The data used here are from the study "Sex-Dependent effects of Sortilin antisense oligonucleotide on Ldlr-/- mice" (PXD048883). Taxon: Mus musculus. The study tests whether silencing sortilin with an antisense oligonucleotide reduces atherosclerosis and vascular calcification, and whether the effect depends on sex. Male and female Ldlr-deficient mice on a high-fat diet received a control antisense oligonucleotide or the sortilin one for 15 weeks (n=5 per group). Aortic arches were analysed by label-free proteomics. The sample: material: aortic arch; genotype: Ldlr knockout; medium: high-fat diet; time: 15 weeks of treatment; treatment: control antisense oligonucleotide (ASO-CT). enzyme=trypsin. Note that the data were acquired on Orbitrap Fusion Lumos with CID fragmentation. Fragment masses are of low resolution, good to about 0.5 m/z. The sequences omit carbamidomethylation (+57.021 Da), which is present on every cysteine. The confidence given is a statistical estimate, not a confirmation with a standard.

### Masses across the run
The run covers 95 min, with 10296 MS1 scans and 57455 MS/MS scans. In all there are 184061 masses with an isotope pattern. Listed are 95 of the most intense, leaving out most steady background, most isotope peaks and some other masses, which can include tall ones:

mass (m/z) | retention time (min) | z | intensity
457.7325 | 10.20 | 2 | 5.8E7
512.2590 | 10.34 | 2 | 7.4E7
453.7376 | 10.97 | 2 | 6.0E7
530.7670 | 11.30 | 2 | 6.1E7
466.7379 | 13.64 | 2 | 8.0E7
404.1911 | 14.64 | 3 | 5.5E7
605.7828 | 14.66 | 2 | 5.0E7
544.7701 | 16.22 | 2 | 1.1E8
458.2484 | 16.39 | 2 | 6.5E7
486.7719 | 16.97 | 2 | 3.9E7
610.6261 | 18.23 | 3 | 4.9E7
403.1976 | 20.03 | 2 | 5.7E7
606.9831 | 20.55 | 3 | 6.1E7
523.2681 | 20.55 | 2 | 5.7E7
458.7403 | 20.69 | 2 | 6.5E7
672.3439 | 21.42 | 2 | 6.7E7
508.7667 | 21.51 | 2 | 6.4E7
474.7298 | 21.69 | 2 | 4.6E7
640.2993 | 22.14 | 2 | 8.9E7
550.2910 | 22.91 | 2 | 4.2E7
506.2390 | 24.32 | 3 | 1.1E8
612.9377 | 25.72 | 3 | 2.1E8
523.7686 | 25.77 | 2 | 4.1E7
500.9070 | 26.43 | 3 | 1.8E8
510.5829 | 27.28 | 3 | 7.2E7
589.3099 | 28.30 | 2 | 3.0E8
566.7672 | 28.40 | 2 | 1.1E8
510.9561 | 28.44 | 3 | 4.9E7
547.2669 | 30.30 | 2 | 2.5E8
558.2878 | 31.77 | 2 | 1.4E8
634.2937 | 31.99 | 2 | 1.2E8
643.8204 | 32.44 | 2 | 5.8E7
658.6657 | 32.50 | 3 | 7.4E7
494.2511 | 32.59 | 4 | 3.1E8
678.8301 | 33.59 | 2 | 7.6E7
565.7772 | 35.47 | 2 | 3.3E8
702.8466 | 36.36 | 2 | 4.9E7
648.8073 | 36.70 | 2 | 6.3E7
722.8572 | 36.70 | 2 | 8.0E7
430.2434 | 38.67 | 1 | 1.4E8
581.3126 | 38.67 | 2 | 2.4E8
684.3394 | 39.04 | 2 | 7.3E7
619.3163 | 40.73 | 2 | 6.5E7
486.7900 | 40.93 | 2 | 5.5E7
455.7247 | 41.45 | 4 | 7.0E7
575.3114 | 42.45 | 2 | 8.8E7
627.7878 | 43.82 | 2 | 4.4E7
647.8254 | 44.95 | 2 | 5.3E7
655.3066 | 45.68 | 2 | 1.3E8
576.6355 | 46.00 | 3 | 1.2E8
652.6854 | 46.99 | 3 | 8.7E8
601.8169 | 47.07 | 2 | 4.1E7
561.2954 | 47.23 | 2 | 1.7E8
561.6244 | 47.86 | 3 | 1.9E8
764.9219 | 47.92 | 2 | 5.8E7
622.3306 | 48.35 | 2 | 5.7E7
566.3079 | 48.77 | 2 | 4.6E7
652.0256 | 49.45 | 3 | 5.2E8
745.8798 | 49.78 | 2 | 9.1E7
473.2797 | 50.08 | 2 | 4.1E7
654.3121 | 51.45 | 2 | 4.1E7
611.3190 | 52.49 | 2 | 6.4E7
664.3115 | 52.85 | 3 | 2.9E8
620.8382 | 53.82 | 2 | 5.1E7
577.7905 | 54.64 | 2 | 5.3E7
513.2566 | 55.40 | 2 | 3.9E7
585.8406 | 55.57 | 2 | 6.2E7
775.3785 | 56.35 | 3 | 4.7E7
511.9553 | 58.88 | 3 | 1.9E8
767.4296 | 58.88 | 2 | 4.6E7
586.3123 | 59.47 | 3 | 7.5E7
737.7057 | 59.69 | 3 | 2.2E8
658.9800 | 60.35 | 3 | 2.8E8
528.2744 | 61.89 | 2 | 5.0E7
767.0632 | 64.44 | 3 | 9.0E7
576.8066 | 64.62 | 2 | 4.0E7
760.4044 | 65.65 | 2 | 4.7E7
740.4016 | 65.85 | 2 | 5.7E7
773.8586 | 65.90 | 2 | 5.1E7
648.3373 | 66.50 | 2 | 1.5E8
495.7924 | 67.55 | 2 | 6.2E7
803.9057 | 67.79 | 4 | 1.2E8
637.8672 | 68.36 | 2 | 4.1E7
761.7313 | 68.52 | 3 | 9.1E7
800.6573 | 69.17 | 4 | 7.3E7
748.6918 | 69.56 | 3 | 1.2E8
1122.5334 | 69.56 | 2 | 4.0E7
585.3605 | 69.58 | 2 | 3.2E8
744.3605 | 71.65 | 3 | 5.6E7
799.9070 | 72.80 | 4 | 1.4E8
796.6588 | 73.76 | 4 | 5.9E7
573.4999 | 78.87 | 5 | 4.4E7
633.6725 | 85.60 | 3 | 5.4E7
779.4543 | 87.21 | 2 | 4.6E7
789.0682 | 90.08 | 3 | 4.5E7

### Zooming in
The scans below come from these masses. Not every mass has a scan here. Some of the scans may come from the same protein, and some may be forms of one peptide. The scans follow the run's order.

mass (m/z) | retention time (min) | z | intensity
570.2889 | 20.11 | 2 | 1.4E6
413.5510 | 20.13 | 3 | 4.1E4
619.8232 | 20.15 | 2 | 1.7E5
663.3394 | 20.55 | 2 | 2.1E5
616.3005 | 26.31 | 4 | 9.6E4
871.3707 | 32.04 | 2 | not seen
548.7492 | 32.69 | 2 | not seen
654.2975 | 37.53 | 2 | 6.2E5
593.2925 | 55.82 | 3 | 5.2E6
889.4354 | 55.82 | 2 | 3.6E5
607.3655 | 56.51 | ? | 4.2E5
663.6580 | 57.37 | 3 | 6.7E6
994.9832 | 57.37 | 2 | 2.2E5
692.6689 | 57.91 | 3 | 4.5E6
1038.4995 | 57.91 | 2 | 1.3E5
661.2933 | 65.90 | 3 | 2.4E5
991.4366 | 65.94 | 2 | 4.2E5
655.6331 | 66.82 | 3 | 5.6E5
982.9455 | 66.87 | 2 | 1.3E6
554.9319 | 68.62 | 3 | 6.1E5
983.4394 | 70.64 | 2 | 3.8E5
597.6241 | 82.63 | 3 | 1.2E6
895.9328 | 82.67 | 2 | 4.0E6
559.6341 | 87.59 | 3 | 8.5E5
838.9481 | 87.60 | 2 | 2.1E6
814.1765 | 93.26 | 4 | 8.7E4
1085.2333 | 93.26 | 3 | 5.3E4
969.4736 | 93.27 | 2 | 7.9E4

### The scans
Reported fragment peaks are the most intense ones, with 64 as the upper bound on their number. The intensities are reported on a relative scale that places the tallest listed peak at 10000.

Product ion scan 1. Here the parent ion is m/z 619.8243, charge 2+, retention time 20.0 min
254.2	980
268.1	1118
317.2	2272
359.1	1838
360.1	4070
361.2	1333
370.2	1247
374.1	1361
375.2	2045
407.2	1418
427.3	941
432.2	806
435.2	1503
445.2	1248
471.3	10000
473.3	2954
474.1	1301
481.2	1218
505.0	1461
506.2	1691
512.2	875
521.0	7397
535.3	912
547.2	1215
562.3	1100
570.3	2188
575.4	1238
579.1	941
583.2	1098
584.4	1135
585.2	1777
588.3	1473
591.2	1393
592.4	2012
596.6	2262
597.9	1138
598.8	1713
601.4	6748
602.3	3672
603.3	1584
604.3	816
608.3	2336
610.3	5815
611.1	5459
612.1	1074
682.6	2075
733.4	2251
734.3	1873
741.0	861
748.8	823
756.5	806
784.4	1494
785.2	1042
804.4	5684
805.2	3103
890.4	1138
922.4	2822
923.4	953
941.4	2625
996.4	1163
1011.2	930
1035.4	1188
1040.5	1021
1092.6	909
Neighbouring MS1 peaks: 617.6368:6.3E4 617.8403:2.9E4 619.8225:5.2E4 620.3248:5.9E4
Hits:
1) VVVHAGEDDLGK - high
Source protein: Extracellular superoxide dismutase [Cu-Zn] (Sod3, O09164)
Peaks accounted for: y3 (317.2) | a4 (407.2) | y4 (432.2) | b4 (435.2) | y9^2 (471.3) | b5 (506.2) | y10^2 (521.0) | a6 (535.3) | y5 (547.2) | y11^2 (570.3) | y7 (733.4) | y8 (804.4) | y8 isotope (805.2) | b9 (922.4) | y9 (941.4) | b10 (1035.4) | y10 (1040.5) | b11 (1092.6)

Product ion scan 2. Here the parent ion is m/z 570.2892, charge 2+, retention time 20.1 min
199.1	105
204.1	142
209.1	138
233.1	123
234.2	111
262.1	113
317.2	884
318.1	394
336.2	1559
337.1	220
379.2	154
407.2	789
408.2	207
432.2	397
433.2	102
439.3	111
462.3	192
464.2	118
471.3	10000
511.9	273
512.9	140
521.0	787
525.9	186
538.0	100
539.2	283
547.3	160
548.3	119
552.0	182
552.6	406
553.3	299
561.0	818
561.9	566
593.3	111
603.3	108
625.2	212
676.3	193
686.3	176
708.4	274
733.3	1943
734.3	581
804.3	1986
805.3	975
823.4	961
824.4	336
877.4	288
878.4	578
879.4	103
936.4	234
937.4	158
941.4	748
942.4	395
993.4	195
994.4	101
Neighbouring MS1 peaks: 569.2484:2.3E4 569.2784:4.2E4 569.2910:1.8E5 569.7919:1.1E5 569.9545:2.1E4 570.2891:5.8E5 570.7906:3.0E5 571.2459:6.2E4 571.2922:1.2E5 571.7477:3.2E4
Compared with scan 1, the neutral mass is about 99.07 Da lighter. Recurring here: scan 1's y3, y4, y7, y8, y9, y9^2 and y10^2. Shifted by that mass: that scan's b4 to 336.2 (b3 here), b5 to 407.2 (b4 here), b9 to 823.4 (b8 here), b10 to 936.4 (b9 here).
Hits:
1) VVHAGEDDLGK - high
Source protein: Extracellular superoxide dismutase [Cu-Zn] (Sod3, O09164)
Peaks accounted for: y2 (204.1) | y3 (317.2) | b3 (336.2) | b4 (407.2) | b4 isotope (408.2) | y4 (432.2) | y4 isotope (433.2) | y9^2 (471.3) | y10^2 (521.0) | prec-18^2 (561.0) | b6 (593.3) | b7 (708.4) | y7 (733.3) | y7 isotope (734.3) | y8 (804.3) | b8 (823.4) | b8 isotope (824.4) | b9 (936.4) | b9 isotope (937.4) | y9 (941.4) | y9 isotope (942.4)

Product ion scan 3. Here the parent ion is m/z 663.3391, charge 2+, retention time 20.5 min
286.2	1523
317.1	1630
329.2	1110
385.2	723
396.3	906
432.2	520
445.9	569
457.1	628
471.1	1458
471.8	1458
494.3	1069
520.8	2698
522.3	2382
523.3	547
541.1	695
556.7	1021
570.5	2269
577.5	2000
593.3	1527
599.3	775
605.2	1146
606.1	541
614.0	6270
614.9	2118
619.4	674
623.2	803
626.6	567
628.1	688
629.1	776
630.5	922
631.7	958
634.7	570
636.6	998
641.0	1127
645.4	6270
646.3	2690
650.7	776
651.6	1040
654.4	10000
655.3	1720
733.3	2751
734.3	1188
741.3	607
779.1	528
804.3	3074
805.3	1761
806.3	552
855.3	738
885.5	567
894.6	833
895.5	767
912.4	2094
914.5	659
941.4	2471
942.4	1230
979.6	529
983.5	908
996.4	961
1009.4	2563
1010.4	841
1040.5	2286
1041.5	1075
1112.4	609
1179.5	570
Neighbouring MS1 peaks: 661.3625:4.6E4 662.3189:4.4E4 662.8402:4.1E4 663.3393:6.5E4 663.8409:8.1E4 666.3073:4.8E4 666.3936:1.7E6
Relative to scan 1, this peptide measures about 87.03 Da heavier. Shared peaks include that scan's y4, y7, y8, y9, y9^2, y10, y10^2 and y11^2. Moved by the same mass: that scan's b4 to 522.3 (b5 here), b5 to 593.3 (b6 here), b9 to 1009.4 (b10 here), b11 to 1179.5 (b12 here).
Hits:
1) SVVVHAGEDDLGK - high
Source protein: Extracellular superoxide dismutase [Cu-Zn] (Sod3, O09164)
Peaks accounted for: b3 (286.2) | y3 (317.1) | b4 (385.2) | y4 (432.2) | y9^2 (471.1) | a5 (494.3) | y10^2 (520.8) | b5 (522.3) | b5 isotope (523.3) | y11^2 (570.5) | b6 (593.3) | prec-18^2 (654.4) | y7 (733.3) | y7 isotope (734.3) | y8 (804.3) | y8 isotope (805.3) | y9 (941.4) | y9 isotope (942.4) | b10 (1009.4) | b10 isotope (1010.4) | y10 (1040.5) | y10 isotope (1041.5) | b12 (1179.5)

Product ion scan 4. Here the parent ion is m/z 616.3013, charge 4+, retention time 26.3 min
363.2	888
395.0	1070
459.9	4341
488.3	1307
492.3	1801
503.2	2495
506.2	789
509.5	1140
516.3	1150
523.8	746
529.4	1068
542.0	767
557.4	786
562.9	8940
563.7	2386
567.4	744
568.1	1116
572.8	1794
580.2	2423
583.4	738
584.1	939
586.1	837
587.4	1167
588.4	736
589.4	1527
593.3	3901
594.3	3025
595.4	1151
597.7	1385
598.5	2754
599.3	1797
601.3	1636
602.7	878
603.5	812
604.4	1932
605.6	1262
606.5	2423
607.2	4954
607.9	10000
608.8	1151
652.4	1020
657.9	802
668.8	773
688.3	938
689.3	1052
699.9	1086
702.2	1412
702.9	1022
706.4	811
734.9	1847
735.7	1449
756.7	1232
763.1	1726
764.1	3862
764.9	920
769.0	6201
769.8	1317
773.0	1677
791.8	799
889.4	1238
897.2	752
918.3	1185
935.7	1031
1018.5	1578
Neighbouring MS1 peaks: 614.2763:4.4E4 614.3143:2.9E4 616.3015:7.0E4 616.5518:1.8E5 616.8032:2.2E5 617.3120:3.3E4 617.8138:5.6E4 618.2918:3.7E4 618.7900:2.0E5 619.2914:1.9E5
Hits:
1) SATVSPQPSHHSLSAGPDLTESEK - high
Source protein: C-Cbl associated protein (Sorbs1, A0A1L7NR63)
Peaks accounted for: y3 (363.2) | y8^2 (459.9) | y4 (492.3) | y10^2 (523.8) | y11^2 (567.4) | y5 (593.3) | y6-18 (688.3) | y6-17 (689.3) | y6 (706.4) | b16-18^2 (764.1) | y22^3 (769.0) | b16^2 or b23^3 (773.0) | y8 (918.3) | b19^2 (935.7)

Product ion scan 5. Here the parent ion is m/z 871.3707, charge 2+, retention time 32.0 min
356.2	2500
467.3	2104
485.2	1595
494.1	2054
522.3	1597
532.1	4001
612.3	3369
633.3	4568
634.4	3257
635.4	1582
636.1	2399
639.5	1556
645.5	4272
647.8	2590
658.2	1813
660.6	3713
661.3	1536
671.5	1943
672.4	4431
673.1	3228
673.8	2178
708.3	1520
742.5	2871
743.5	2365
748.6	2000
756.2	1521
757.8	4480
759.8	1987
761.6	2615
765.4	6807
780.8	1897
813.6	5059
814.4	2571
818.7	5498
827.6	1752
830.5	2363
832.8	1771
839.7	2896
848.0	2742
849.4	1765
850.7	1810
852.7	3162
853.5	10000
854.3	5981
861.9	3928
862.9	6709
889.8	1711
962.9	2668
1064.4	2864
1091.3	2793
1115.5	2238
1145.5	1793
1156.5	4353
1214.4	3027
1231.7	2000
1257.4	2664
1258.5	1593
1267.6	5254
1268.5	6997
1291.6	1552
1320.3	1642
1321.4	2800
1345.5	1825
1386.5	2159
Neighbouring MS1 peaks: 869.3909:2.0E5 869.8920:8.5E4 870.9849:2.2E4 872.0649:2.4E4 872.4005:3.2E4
Hits:
1) NIQETCM[+15.9949]SQ[+0.9840]TGWNR - fairly high
Source protein: Glucose-6-phosphate 1-dehydrogenase X (G6pdx, Q00612)
Peaks accounted for: b3 (356.2) | b4-18 (467.3) | b4 (485.2) | y4 (532.1) | y5 (633.3) | y12^2 (757.8) | y7 (849.4) | b9-18 (1091.3) | y9 (1156.5) | y10 (1257.4) | y10 isotope (1258.5) | b11 (1267.6) | y11 (1386.5)

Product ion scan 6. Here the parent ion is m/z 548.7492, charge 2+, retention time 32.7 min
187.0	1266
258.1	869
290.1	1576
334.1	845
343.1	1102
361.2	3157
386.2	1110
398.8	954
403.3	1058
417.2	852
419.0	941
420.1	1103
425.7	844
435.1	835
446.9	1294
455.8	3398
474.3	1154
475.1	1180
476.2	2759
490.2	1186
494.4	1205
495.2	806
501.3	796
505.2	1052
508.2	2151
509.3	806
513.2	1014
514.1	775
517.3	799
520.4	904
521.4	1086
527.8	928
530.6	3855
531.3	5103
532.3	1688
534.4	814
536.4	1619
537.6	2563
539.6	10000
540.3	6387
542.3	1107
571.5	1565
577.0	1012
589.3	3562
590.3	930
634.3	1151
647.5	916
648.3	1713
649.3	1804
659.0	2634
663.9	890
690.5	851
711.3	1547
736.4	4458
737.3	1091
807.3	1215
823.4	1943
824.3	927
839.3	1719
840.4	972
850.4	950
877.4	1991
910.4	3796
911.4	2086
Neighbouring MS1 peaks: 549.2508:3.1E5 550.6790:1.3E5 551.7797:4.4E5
Hits:
1) GESSFDLADR - high
Source protein: Extracellular superoxide dismutase [Cu-Zn] (Sod3, O09164)
Peaks accounted for: b2 (187.0) | y2 (290.1) | b4-18 or y3-18 (343.1) | y3 (361.2) | y8^2 (455.8) | y4 (474.3) | b5-18 (490.2) | b5 (508.2) | b5 isotope (509.3) | y9^2 (520.4) | prec-18^2 (539.6) | y5 (589.3) | y5 isotope (590.3) | y6 (736.4) | y6 isotope (737.3) | b8 (807.3) | y7 (823.4) | y7 isotope (824.3) | y8 (910.4) | y8 isotope (911.4)

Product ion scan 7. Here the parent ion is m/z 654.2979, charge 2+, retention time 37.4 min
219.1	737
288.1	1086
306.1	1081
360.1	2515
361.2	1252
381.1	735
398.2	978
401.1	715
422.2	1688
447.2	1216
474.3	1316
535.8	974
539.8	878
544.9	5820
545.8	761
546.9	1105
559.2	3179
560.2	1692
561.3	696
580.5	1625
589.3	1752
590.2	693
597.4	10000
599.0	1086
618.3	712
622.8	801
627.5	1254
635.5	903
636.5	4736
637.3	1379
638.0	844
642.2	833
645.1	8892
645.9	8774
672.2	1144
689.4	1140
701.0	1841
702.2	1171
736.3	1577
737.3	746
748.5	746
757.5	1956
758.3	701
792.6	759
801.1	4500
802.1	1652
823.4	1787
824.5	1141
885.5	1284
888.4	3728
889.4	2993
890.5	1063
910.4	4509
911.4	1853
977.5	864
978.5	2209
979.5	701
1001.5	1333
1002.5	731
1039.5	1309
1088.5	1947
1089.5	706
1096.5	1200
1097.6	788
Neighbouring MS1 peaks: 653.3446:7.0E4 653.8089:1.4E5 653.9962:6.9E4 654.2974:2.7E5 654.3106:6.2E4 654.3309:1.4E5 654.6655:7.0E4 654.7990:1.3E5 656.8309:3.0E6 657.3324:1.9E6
Compared with scan 6, this peptide measures about 211.10 Da heavier. The peaks in common include scan 6's y4, y5, y6, y7 and y8. Moved by the same mass: that scan's b2 to 398.2 (b4 here).
Hits:
1) NPGESSFDLADR - high
Source protein: Extracellular superoxide dismutase [Cu-Zn] (Sod3, O09164)
Peaks accounted for: b4-17 (381.1) | b4 (398.2) | y4 (474.3) | y5 (589.3) | y5 isotope (590.2) | y11^2 (597.4) | prec-18^2 (645.1) | b7-17 (702.2) | y6 (736.3) | y6 isotope (737.3) | y7 (823.4) | y7 isotope (824.5) | y8 (910.4) | y8 isotope (911.4) | b10-17 (1001.5) | b10-17 isotope (1002.5) | y9 (1039.5) | y10 (1096.5) | y10 isotope (1097.6)

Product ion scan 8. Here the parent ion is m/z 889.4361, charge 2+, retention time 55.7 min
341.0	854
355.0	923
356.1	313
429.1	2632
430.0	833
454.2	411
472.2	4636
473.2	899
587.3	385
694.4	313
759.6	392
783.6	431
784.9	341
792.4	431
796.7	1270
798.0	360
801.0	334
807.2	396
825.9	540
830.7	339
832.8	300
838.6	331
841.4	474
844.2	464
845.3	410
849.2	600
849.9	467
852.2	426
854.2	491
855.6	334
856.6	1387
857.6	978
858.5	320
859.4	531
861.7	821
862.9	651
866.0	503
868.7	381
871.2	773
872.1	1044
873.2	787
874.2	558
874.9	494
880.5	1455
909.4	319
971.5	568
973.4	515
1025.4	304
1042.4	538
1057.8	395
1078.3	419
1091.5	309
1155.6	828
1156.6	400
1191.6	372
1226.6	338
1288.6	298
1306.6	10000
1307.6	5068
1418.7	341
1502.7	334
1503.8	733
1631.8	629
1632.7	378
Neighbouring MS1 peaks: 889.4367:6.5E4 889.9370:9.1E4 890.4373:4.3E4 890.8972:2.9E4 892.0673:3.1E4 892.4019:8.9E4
Compared with scan 6, the neutral mass is about 681.37 Da heavier. Moved by the same mass, divided by the ion's charge: that scan's y2 to 971.5 (y8 here), y3 to 1042.4 (y9 here), y4 to 1155.6 (y10 here), y8^2 to 796.7 (y14^2 here).
Hits:
1) GESSFDLADRLDPVEK - high
Source protein: Extracellular superoxide dismutase [Cu-Zn] (Sod3, O09164)
Peaks accounted for: y4-18 (454.2) | y4 (472.2) | y4 isotope (473.2) | y5 (587.3) | y14^2 (796.7) | y7 (856.6) | y7 isotope (857.6) | prec-18^2 (880.5) | y8 (971.5) | y9-17 (1025.4) | y9 (1042.4) | y10 (1155.6) | y10 isotope (1156.6) | b11 (1191.6) | b12-18 (1288.6) | b12 (1306.6) | b12 isotope (1307.6) | b14 (1502.7) | b15 (1631.8) | b15 isotope (1632.7)

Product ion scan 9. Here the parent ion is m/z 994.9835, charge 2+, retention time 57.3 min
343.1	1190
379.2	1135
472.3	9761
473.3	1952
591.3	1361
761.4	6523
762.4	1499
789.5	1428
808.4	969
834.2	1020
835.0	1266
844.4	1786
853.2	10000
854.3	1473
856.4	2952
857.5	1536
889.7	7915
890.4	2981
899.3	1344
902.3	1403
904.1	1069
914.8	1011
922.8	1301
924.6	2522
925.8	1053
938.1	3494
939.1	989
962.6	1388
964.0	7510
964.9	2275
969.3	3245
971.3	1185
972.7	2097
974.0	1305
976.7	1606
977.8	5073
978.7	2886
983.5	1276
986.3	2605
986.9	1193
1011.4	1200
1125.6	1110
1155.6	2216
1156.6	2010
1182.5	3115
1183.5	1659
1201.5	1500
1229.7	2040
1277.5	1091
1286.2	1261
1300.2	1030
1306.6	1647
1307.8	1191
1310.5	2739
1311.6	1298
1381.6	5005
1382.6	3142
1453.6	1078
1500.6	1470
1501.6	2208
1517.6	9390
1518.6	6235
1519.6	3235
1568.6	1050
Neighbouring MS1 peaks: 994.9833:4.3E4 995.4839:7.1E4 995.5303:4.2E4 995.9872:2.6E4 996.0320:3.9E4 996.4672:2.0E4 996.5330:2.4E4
Relative to scan 8, this peptide measures about 211.09 Da heavier. The peaks in common include that scan's y4, y7, y8 and y10. Shifted by that mass: scan 8's b12 to 1517.6 (b14 here).
Hits:
1) NPGESSFDLADRLDPVEK - fairly high
Source protein: Extracellular superoxide dismutase [Cu-Zn] (Sod3, O09164)
Peaks accounted for: y4 (472.3) | y4 isotope (473.3) | b8 (834.2) | y7 (856.4) | y7 isotope (857.5) | y16^2 (889.7) | y17^2 (938.1) | y8 (971.3) | prec-18^2 (986.3) | y10 (1155.6) | y10 isotope (1156.6) | b14-17 (1500.6) | b14 (1517.6) | b14 isotope (1518.6)

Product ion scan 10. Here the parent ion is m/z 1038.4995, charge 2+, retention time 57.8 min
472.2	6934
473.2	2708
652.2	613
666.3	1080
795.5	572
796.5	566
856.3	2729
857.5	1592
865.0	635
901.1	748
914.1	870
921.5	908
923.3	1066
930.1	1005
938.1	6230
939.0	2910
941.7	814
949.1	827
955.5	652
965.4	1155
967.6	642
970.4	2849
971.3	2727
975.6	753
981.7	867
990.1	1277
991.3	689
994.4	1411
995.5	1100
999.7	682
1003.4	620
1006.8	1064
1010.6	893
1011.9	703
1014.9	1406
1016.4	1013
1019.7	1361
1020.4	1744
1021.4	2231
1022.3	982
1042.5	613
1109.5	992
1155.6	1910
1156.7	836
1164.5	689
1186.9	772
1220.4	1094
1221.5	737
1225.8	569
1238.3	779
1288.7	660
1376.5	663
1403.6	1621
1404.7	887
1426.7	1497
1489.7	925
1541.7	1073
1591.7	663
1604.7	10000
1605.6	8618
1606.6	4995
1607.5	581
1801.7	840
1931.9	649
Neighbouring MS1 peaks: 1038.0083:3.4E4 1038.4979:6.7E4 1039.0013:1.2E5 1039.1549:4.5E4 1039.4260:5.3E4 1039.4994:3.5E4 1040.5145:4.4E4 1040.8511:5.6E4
Relative to scan 9, the neutral mass is about 87.03 Da heavier. Recurring here: scan 9's y4, y7, y10 and y17^2. Moved by the same mass: that scan's b14 to 1604.7 (b15 here).
Hits:
1) SNPGESSFDLADRLDPVEK - high
Source protein: Extracellular superoxide dismutase [Cu-Zn] (Sod3, O09164)
Peaks accounted for: y4 (472.2) | y4 isotope (473.2) | y7 (856.3) | y7 isotope (857.5) | b17^2 (901.1) | y17^2 (938.1) | b18^2 (965.4) | b10-18 (1016.4) | y9 (1042.5) | y10 (1155.6) | y10 isotope (1156.7) | b12 (1220.4) | b12 isotope (1221.5) | b13 (1376.5) | b14 (1489.7) | y14 (1591.7) | b15 (1604.7) | b15 isotope (1605.6)

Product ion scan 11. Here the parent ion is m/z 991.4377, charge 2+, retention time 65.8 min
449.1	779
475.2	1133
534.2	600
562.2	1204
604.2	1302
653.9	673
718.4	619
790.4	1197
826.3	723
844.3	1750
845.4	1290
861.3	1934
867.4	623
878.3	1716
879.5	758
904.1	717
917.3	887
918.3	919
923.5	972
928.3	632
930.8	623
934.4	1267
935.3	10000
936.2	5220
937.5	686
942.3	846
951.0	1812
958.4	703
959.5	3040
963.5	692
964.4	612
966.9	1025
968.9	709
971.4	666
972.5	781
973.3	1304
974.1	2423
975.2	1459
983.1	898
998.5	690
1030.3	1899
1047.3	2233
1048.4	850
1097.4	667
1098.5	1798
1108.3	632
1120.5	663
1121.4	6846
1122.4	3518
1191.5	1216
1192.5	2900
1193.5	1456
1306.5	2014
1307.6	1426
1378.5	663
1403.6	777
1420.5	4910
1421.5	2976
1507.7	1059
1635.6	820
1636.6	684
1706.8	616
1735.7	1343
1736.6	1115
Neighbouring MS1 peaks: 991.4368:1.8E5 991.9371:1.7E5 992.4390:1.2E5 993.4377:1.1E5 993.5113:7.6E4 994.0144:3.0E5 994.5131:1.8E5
Hits: not identified

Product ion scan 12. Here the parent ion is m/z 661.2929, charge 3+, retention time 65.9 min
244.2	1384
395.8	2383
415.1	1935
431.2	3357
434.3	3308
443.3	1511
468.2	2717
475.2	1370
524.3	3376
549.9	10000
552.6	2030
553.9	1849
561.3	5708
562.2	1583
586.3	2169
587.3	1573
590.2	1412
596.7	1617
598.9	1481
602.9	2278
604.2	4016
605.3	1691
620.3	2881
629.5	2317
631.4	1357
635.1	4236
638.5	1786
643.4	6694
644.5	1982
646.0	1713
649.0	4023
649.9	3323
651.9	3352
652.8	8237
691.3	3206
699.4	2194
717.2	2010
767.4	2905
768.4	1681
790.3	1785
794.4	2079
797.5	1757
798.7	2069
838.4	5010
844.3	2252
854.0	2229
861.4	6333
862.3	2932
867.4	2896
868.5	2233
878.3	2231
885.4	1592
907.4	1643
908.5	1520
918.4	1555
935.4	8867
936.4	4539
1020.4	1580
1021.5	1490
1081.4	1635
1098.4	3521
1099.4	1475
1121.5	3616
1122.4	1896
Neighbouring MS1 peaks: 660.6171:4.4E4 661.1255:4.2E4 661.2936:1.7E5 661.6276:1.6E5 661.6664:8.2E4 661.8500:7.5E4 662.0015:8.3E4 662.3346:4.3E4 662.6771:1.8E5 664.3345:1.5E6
Hits:
1) M[+15.9949]VSDINNAWGCLEQ[+0.9840]AEK - low
Source protein: Alpha-actinin-1 (Actn1, Q7TPR4), if the peptide is right
Peaks accounted for: b8^2 (431.2) | y8^2 (468.2) | b9^2 (524.3) | y9^2 (561.3) | y10^2 (596.7) | y13^2 (767.4) | b7 (790.3) | b15^2 (854.0) | b8 (861.4) | b8 isotope (862.3) | y7 (878.3) | y8 (935.4) | y8 isotope (936.4) | y9 (1121.5) | y9 isotope (1122.4)

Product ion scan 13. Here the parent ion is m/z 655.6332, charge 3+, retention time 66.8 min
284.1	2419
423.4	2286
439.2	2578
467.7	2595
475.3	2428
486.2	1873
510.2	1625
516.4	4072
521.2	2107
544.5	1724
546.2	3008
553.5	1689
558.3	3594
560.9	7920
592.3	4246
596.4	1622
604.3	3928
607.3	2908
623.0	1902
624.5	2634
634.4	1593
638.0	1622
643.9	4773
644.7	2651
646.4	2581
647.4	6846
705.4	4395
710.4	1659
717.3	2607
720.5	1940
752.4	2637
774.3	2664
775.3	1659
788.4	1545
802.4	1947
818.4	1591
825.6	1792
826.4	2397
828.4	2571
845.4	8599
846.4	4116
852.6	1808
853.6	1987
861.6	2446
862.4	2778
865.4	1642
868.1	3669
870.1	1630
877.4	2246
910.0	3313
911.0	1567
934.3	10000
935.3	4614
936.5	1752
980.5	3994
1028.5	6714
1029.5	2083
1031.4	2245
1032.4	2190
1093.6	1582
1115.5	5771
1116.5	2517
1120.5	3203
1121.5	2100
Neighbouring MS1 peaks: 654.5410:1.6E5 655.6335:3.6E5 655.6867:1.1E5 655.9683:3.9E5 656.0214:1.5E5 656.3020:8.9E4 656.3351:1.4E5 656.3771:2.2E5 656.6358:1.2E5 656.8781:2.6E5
Hits:
1) MVSDINNAWGCLEQAEK - high
Source protein: Alpha-actinin-1 (Actn1, Q7TPR4)
Peaks accounted for: b8^2 (423.4) | y7^2 (439.2) | y8^2 (467.7) | y4 (475.3) | b9^2 (516.4) | b5 (546.2) | y9^2 (560.9) | y10^2 (596.4) | y5 (604.3) | y12^2 (710.4) | y6 (717.3) | b7 (774.3) | b7 isotope (775.3) | b8 or b15^2 (845.4) | y15^2 (868.1) | y7 (877.4) | b16^2 (910.0) | y8 (934.3) | y8 isotope (935.3) | b9 (1031.4) | y9 (1120.5) | y9 isotope (1121.5)

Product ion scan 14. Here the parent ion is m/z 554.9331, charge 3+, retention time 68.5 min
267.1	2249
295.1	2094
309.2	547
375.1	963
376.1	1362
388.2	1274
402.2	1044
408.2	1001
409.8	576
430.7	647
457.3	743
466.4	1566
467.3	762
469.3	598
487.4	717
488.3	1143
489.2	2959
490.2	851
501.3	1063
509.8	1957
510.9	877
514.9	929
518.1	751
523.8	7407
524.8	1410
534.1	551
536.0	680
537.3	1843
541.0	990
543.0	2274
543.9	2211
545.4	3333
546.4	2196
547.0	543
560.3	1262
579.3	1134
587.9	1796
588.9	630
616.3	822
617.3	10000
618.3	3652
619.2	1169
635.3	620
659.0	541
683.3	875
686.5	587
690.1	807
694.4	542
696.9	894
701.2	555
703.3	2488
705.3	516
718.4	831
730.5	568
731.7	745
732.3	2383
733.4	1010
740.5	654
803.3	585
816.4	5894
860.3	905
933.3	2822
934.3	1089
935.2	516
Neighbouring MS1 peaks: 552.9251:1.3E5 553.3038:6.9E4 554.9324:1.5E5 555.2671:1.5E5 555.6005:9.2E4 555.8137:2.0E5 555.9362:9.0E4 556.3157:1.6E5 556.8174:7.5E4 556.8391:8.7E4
Hits:
1) ICDQWDN[+0.9840]LGALTQK - low
2) ICDQ[+0.9840]WDNLGALTQK - very low
Same sequence; the site is what is uncertain.
Source protein: Alpha-actinin-1 (Actn1, Q7TPR4)
Peaks accounted for, assuming the first: y6^2 (309.2) | y3 (376.1) | y4 (489.2) | y4 isotope (490.2) | b8^2 (523.8) | y5 (560.3) | b10^2 (587.9) | y6 (617.3) | y6 isotope (618.3) | b11-18^2 (635.3) | b5 (703.3) | y7 (730.5) | b7 (933.3) | b7 isotope (934.3)

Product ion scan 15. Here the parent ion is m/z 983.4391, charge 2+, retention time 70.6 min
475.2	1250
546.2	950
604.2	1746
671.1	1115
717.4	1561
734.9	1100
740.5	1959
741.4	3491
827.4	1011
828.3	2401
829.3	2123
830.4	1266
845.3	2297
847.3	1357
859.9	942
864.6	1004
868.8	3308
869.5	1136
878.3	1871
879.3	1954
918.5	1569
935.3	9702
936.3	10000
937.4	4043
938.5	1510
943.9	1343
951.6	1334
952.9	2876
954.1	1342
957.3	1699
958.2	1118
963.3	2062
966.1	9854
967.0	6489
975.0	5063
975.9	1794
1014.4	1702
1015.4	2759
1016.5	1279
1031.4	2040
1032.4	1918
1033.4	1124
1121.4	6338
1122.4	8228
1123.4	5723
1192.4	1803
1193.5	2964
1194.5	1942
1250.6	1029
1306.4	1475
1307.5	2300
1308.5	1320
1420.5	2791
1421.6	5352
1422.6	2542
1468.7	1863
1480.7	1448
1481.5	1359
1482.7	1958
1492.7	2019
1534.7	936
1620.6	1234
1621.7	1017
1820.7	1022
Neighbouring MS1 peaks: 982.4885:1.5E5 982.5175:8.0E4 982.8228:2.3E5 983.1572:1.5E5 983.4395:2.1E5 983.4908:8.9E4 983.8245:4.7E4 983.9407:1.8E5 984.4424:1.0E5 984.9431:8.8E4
Hits: unidentified

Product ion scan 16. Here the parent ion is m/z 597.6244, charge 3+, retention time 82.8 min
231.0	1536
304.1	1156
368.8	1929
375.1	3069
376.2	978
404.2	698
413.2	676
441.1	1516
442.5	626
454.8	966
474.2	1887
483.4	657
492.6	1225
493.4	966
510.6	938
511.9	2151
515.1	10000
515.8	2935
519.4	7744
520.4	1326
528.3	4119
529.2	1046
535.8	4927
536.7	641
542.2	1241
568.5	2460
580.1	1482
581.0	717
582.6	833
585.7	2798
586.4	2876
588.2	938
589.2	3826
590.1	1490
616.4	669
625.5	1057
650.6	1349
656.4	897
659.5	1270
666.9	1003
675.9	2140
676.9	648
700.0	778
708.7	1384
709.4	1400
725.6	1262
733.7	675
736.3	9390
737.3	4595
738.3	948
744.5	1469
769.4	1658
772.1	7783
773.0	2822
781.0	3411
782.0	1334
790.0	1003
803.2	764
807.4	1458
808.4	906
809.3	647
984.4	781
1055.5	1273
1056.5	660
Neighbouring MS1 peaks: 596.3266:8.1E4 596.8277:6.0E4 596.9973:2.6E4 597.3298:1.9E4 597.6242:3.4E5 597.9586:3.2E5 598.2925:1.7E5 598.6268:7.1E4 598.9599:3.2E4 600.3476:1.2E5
Hits:
1) DDPLTNLNTAFDVAER - high
Source protein: Alpha-actinin-1 (Actn1, Q7TPR4)
Peaks accounted for: b2 (231.0) | y2 (304.1) | y6^2 (368.8) | y3 (375.1) | y3 isotope (376.2) | y7^2 (404.2) | a4 (413.2) | b4 (441.1) | y8^2 (454.8) | y4 (474.2) | y9^2 (511.9) | b10-18^2 (519.4) | b10^2 (528.3) | b5 (542.2) | y10^2 (568.5) | y5 (589.2) | y5 isotope (590.1) | y11-18^2 (616.4) | y11^2 (625.5) | b6 (656.4) | b12^2 (659.5) | y12-18^2 (666.9) | y12^2 (675.9) | b13-18^2 (700.0) | b13^2 (708.7) | y6 (736.3) | y6 isotope (737.3) | b14^2 (744.5) | b7 (769.4) | y14^2 (781.0) | y7 (807.4) | y7 isotope (808.4) | b9 (984.4) | b10 (1055.5) | b10 isotope (1056.5)

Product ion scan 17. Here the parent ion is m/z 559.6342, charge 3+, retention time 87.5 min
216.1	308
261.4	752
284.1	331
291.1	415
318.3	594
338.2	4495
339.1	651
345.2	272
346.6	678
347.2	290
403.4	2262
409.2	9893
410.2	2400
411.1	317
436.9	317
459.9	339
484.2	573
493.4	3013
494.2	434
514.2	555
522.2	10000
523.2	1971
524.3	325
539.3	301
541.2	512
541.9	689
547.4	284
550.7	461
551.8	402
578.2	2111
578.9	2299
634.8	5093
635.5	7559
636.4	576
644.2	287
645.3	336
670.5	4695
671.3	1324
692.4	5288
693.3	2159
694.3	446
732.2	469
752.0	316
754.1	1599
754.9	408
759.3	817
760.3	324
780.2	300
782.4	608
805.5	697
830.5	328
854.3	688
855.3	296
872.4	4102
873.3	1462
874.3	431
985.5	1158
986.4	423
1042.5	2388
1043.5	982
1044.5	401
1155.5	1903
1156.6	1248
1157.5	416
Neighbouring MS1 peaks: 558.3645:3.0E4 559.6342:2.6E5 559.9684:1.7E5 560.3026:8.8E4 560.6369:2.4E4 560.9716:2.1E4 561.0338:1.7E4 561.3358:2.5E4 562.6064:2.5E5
Hits:
1) GLGTDEDAIIGILAYR - high
Source protein: Annexin A4 (Anxa4, P97429)
Peaks accounted for: y2 (338.2) | y7^2 (403.4) | y3 (409.2) | y3 isotope (410.2) | y8^2 (459.9) | b10-18^2 (484.2) | b10^2 (493.4) | y4 or b11^2 (522.2) | b12^2 (578.2) | b13^2 (634.8) | y5 (635.5) | y5 isotope (636.4) | b14^2 (670.5) | y6 (692.4) | y6 isotope (693.3) | b15^2 (752.0) | y14^2 (754.1) | b8 (759.3) | b8 isotope (760.3) | y7 (805.5) | b9 (872.4) | b9 isotope (873.3) | b10 (985.5) | b10 isotope (986.4) | b11 (1042.5) | b11 isotope (1043.5) | b12 (1155.5) | b12 isotope (1156.6)

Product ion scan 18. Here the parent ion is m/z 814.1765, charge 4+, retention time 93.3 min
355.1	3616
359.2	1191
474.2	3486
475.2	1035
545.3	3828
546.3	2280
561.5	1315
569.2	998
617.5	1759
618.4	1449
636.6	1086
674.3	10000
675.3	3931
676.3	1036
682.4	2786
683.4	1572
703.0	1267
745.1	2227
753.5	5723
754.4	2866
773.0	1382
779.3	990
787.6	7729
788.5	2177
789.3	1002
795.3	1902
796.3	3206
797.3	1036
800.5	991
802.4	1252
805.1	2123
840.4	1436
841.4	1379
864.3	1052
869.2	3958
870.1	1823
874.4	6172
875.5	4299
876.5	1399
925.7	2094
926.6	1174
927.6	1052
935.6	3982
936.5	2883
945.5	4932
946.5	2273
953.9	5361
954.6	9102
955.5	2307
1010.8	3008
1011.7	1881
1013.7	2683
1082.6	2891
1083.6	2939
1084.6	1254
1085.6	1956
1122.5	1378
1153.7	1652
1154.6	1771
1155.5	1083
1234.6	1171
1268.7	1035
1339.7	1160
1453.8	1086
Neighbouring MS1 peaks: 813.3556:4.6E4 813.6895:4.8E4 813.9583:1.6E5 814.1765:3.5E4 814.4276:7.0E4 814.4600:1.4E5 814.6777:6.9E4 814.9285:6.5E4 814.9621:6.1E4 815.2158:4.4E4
Hits:
1) SELSSNFEQVILGLM[+15.9949]TPTVLYDVQELRR - fairly high
Source protein: Annexin A4 (Anxa4, P97429)
Peaks accounted for: y15^3 (617.5) | y16^3 (636.6) | y17^3 or b12^2 (674.3) | y12^2 or y19^3 (745.1) | y20^3 (787.6) | y6 (800.5) | y14^2 (869.2) | b16-18^2 (874.4) | y15^2 (925.7) | y16^2 (953.9) | y17^2 (1010.8) | b11 (1234.6)

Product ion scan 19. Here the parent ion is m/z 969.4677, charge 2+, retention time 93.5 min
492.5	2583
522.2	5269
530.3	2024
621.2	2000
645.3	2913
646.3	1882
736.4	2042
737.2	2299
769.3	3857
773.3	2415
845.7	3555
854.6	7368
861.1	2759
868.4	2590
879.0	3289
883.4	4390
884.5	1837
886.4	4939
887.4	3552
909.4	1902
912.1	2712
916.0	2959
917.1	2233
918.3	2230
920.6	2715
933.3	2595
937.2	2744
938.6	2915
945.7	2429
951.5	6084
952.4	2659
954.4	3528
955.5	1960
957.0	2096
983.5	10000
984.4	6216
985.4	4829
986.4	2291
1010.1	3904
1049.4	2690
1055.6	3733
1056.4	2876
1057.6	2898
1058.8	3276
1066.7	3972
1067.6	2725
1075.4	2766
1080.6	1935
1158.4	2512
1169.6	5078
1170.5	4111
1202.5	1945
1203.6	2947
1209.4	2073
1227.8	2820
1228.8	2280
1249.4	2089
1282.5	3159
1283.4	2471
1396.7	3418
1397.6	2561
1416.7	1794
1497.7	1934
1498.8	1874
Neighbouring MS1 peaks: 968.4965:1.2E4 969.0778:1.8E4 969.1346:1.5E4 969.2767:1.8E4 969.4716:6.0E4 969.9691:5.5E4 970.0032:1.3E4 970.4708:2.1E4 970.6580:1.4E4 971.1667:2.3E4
Against scan 16, this peptide measures about 147.07 Da heavier. Shared peaks include scan 16's b7. Moved by the same mass: that scan's b10 to 1202.5 (b11 here), y3 to 522.2 (y4 here), y4 to 621.2 (y5 here), y5 to 736.4 (y6 here), y7 to 954.4 (y8 here).
Hits:
1) DDPLTNLNTAFDVAERF - high
Source protein: Alpha-actinin-1 (Actn1, Q7TPR4)
Peaks accounted for: y4 (522.2) | y5 (621.2) | y6 (736.4) | b7 (769.3) | y15^2 (854.6) | y7 or b8 (883.4) | y16^2 (912.1) | y8 (954.4) | y8 isotope (955.5) | y9 (1055.6) | y9 isotope (1056.4) | y10 (1169.6) | y10 isotope (1170.5) | b11 (1202.5) | y11 (1282.5) | y11 isotope (1283.4) | y12 (1396.7) | y12 isotope (1397.6) | b13 (1416.7) | y13 (1497.7) | y13 isotope (1498.8)

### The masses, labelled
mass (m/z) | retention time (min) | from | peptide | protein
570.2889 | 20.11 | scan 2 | VVHAGEDDLGK | Sod3
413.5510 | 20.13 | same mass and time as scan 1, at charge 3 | VVVHAGEDDLGK | Sod3
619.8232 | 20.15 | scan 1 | VVVHAGEDDLGK | Sod3
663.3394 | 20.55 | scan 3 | SVVVHAGEDDLGK | Sod3
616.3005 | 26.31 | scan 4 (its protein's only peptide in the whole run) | SATVSPQPSHHSLSAGPDLTESEK | Sorbs1 (rests on one peptide)
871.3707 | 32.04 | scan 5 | NIQETCM[+15.9949]SQ[+0.9840]TGWNR | G6pdx
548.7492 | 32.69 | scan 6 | GESSFDLADR | Sod3
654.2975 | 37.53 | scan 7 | NPGESSFDLADR | Sod3
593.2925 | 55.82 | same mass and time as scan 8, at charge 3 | GESSFDLADRLDPVEK | Sod3
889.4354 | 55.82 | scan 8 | GESSFDLADRLDPVEK | Sod3
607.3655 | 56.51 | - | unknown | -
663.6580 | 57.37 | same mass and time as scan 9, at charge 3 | NPGESSFDLADRLDPVEK | Sod3
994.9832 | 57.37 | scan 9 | NPGESSFDLADRLDPVEK | Sod3
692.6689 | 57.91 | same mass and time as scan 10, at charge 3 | SNPGESSFDLADRLDPVEK | Sod3
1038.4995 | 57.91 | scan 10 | SNPGESSFDLADRLDPVEK | Sod3
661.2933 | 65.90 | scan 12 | M[+15.9949]VSDINNAWGCLEQ[+0.9840]AEK (only a guess) | Actn1, if the peptide is right
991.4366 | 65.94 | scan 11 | unknown | -
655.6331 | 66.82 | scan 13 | MVSDINNAWGCLEQAEK | Actn1
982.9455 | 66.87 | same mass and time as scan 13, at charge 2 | MVSDINNAWGCLEQAEK | Actn1
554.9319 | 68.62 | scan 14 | ICDQWDN[+0.9840]LGALTQK (site uncertain) | Actn1
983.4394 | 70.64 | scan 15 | unknown | -
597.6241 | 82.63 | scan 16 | DDPLTNLNTAFDVAER | Actn1
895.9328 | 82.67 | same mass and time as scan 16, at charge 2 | DDPLTNLNTAFDVAER | Actn1
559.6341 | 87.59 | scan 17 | GLGTDEDAIIGILAYR | Anxa4
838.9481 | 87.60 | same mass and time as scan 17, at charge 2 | GLGTDEDAIIGILAYR | Anxa4
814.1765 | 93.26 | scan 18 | SELSSNFEQVILGLM[+15.9949]TPTVLYDVQELRR | Anxa4
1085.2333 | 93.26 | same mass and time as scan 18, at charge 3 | SELSSNFEQVILGLM[+15.9949]TPTVLYDVQELRR | Anxa4
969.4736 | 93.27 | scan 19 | DDPLTNLNTAFDVAERF | Actn1

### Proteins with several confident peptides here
- Scans 1, 2, 3, 6, 7, 8, 9 and 10: 8 peptides of Extracellular superoxide dismutase [Cu-Zn] (Sod3, O09164). These scans cover residues 20-38 and 191-203 of its 251 residues.
- Scans 13, 14, 16 and 19: 4 peptides of Alpha-actinin-1 (Actn1, Q7TPR4). These scans cover residues 199-215, 360-376 and 479-492 of its 892 residues. Scan 12 may belong here too.
- Scans 17 and 18: 2 peptides of Annexin A4 (Anxa4, P97429). These scans cover residues 29-44 and 70-97 of its 319 residues.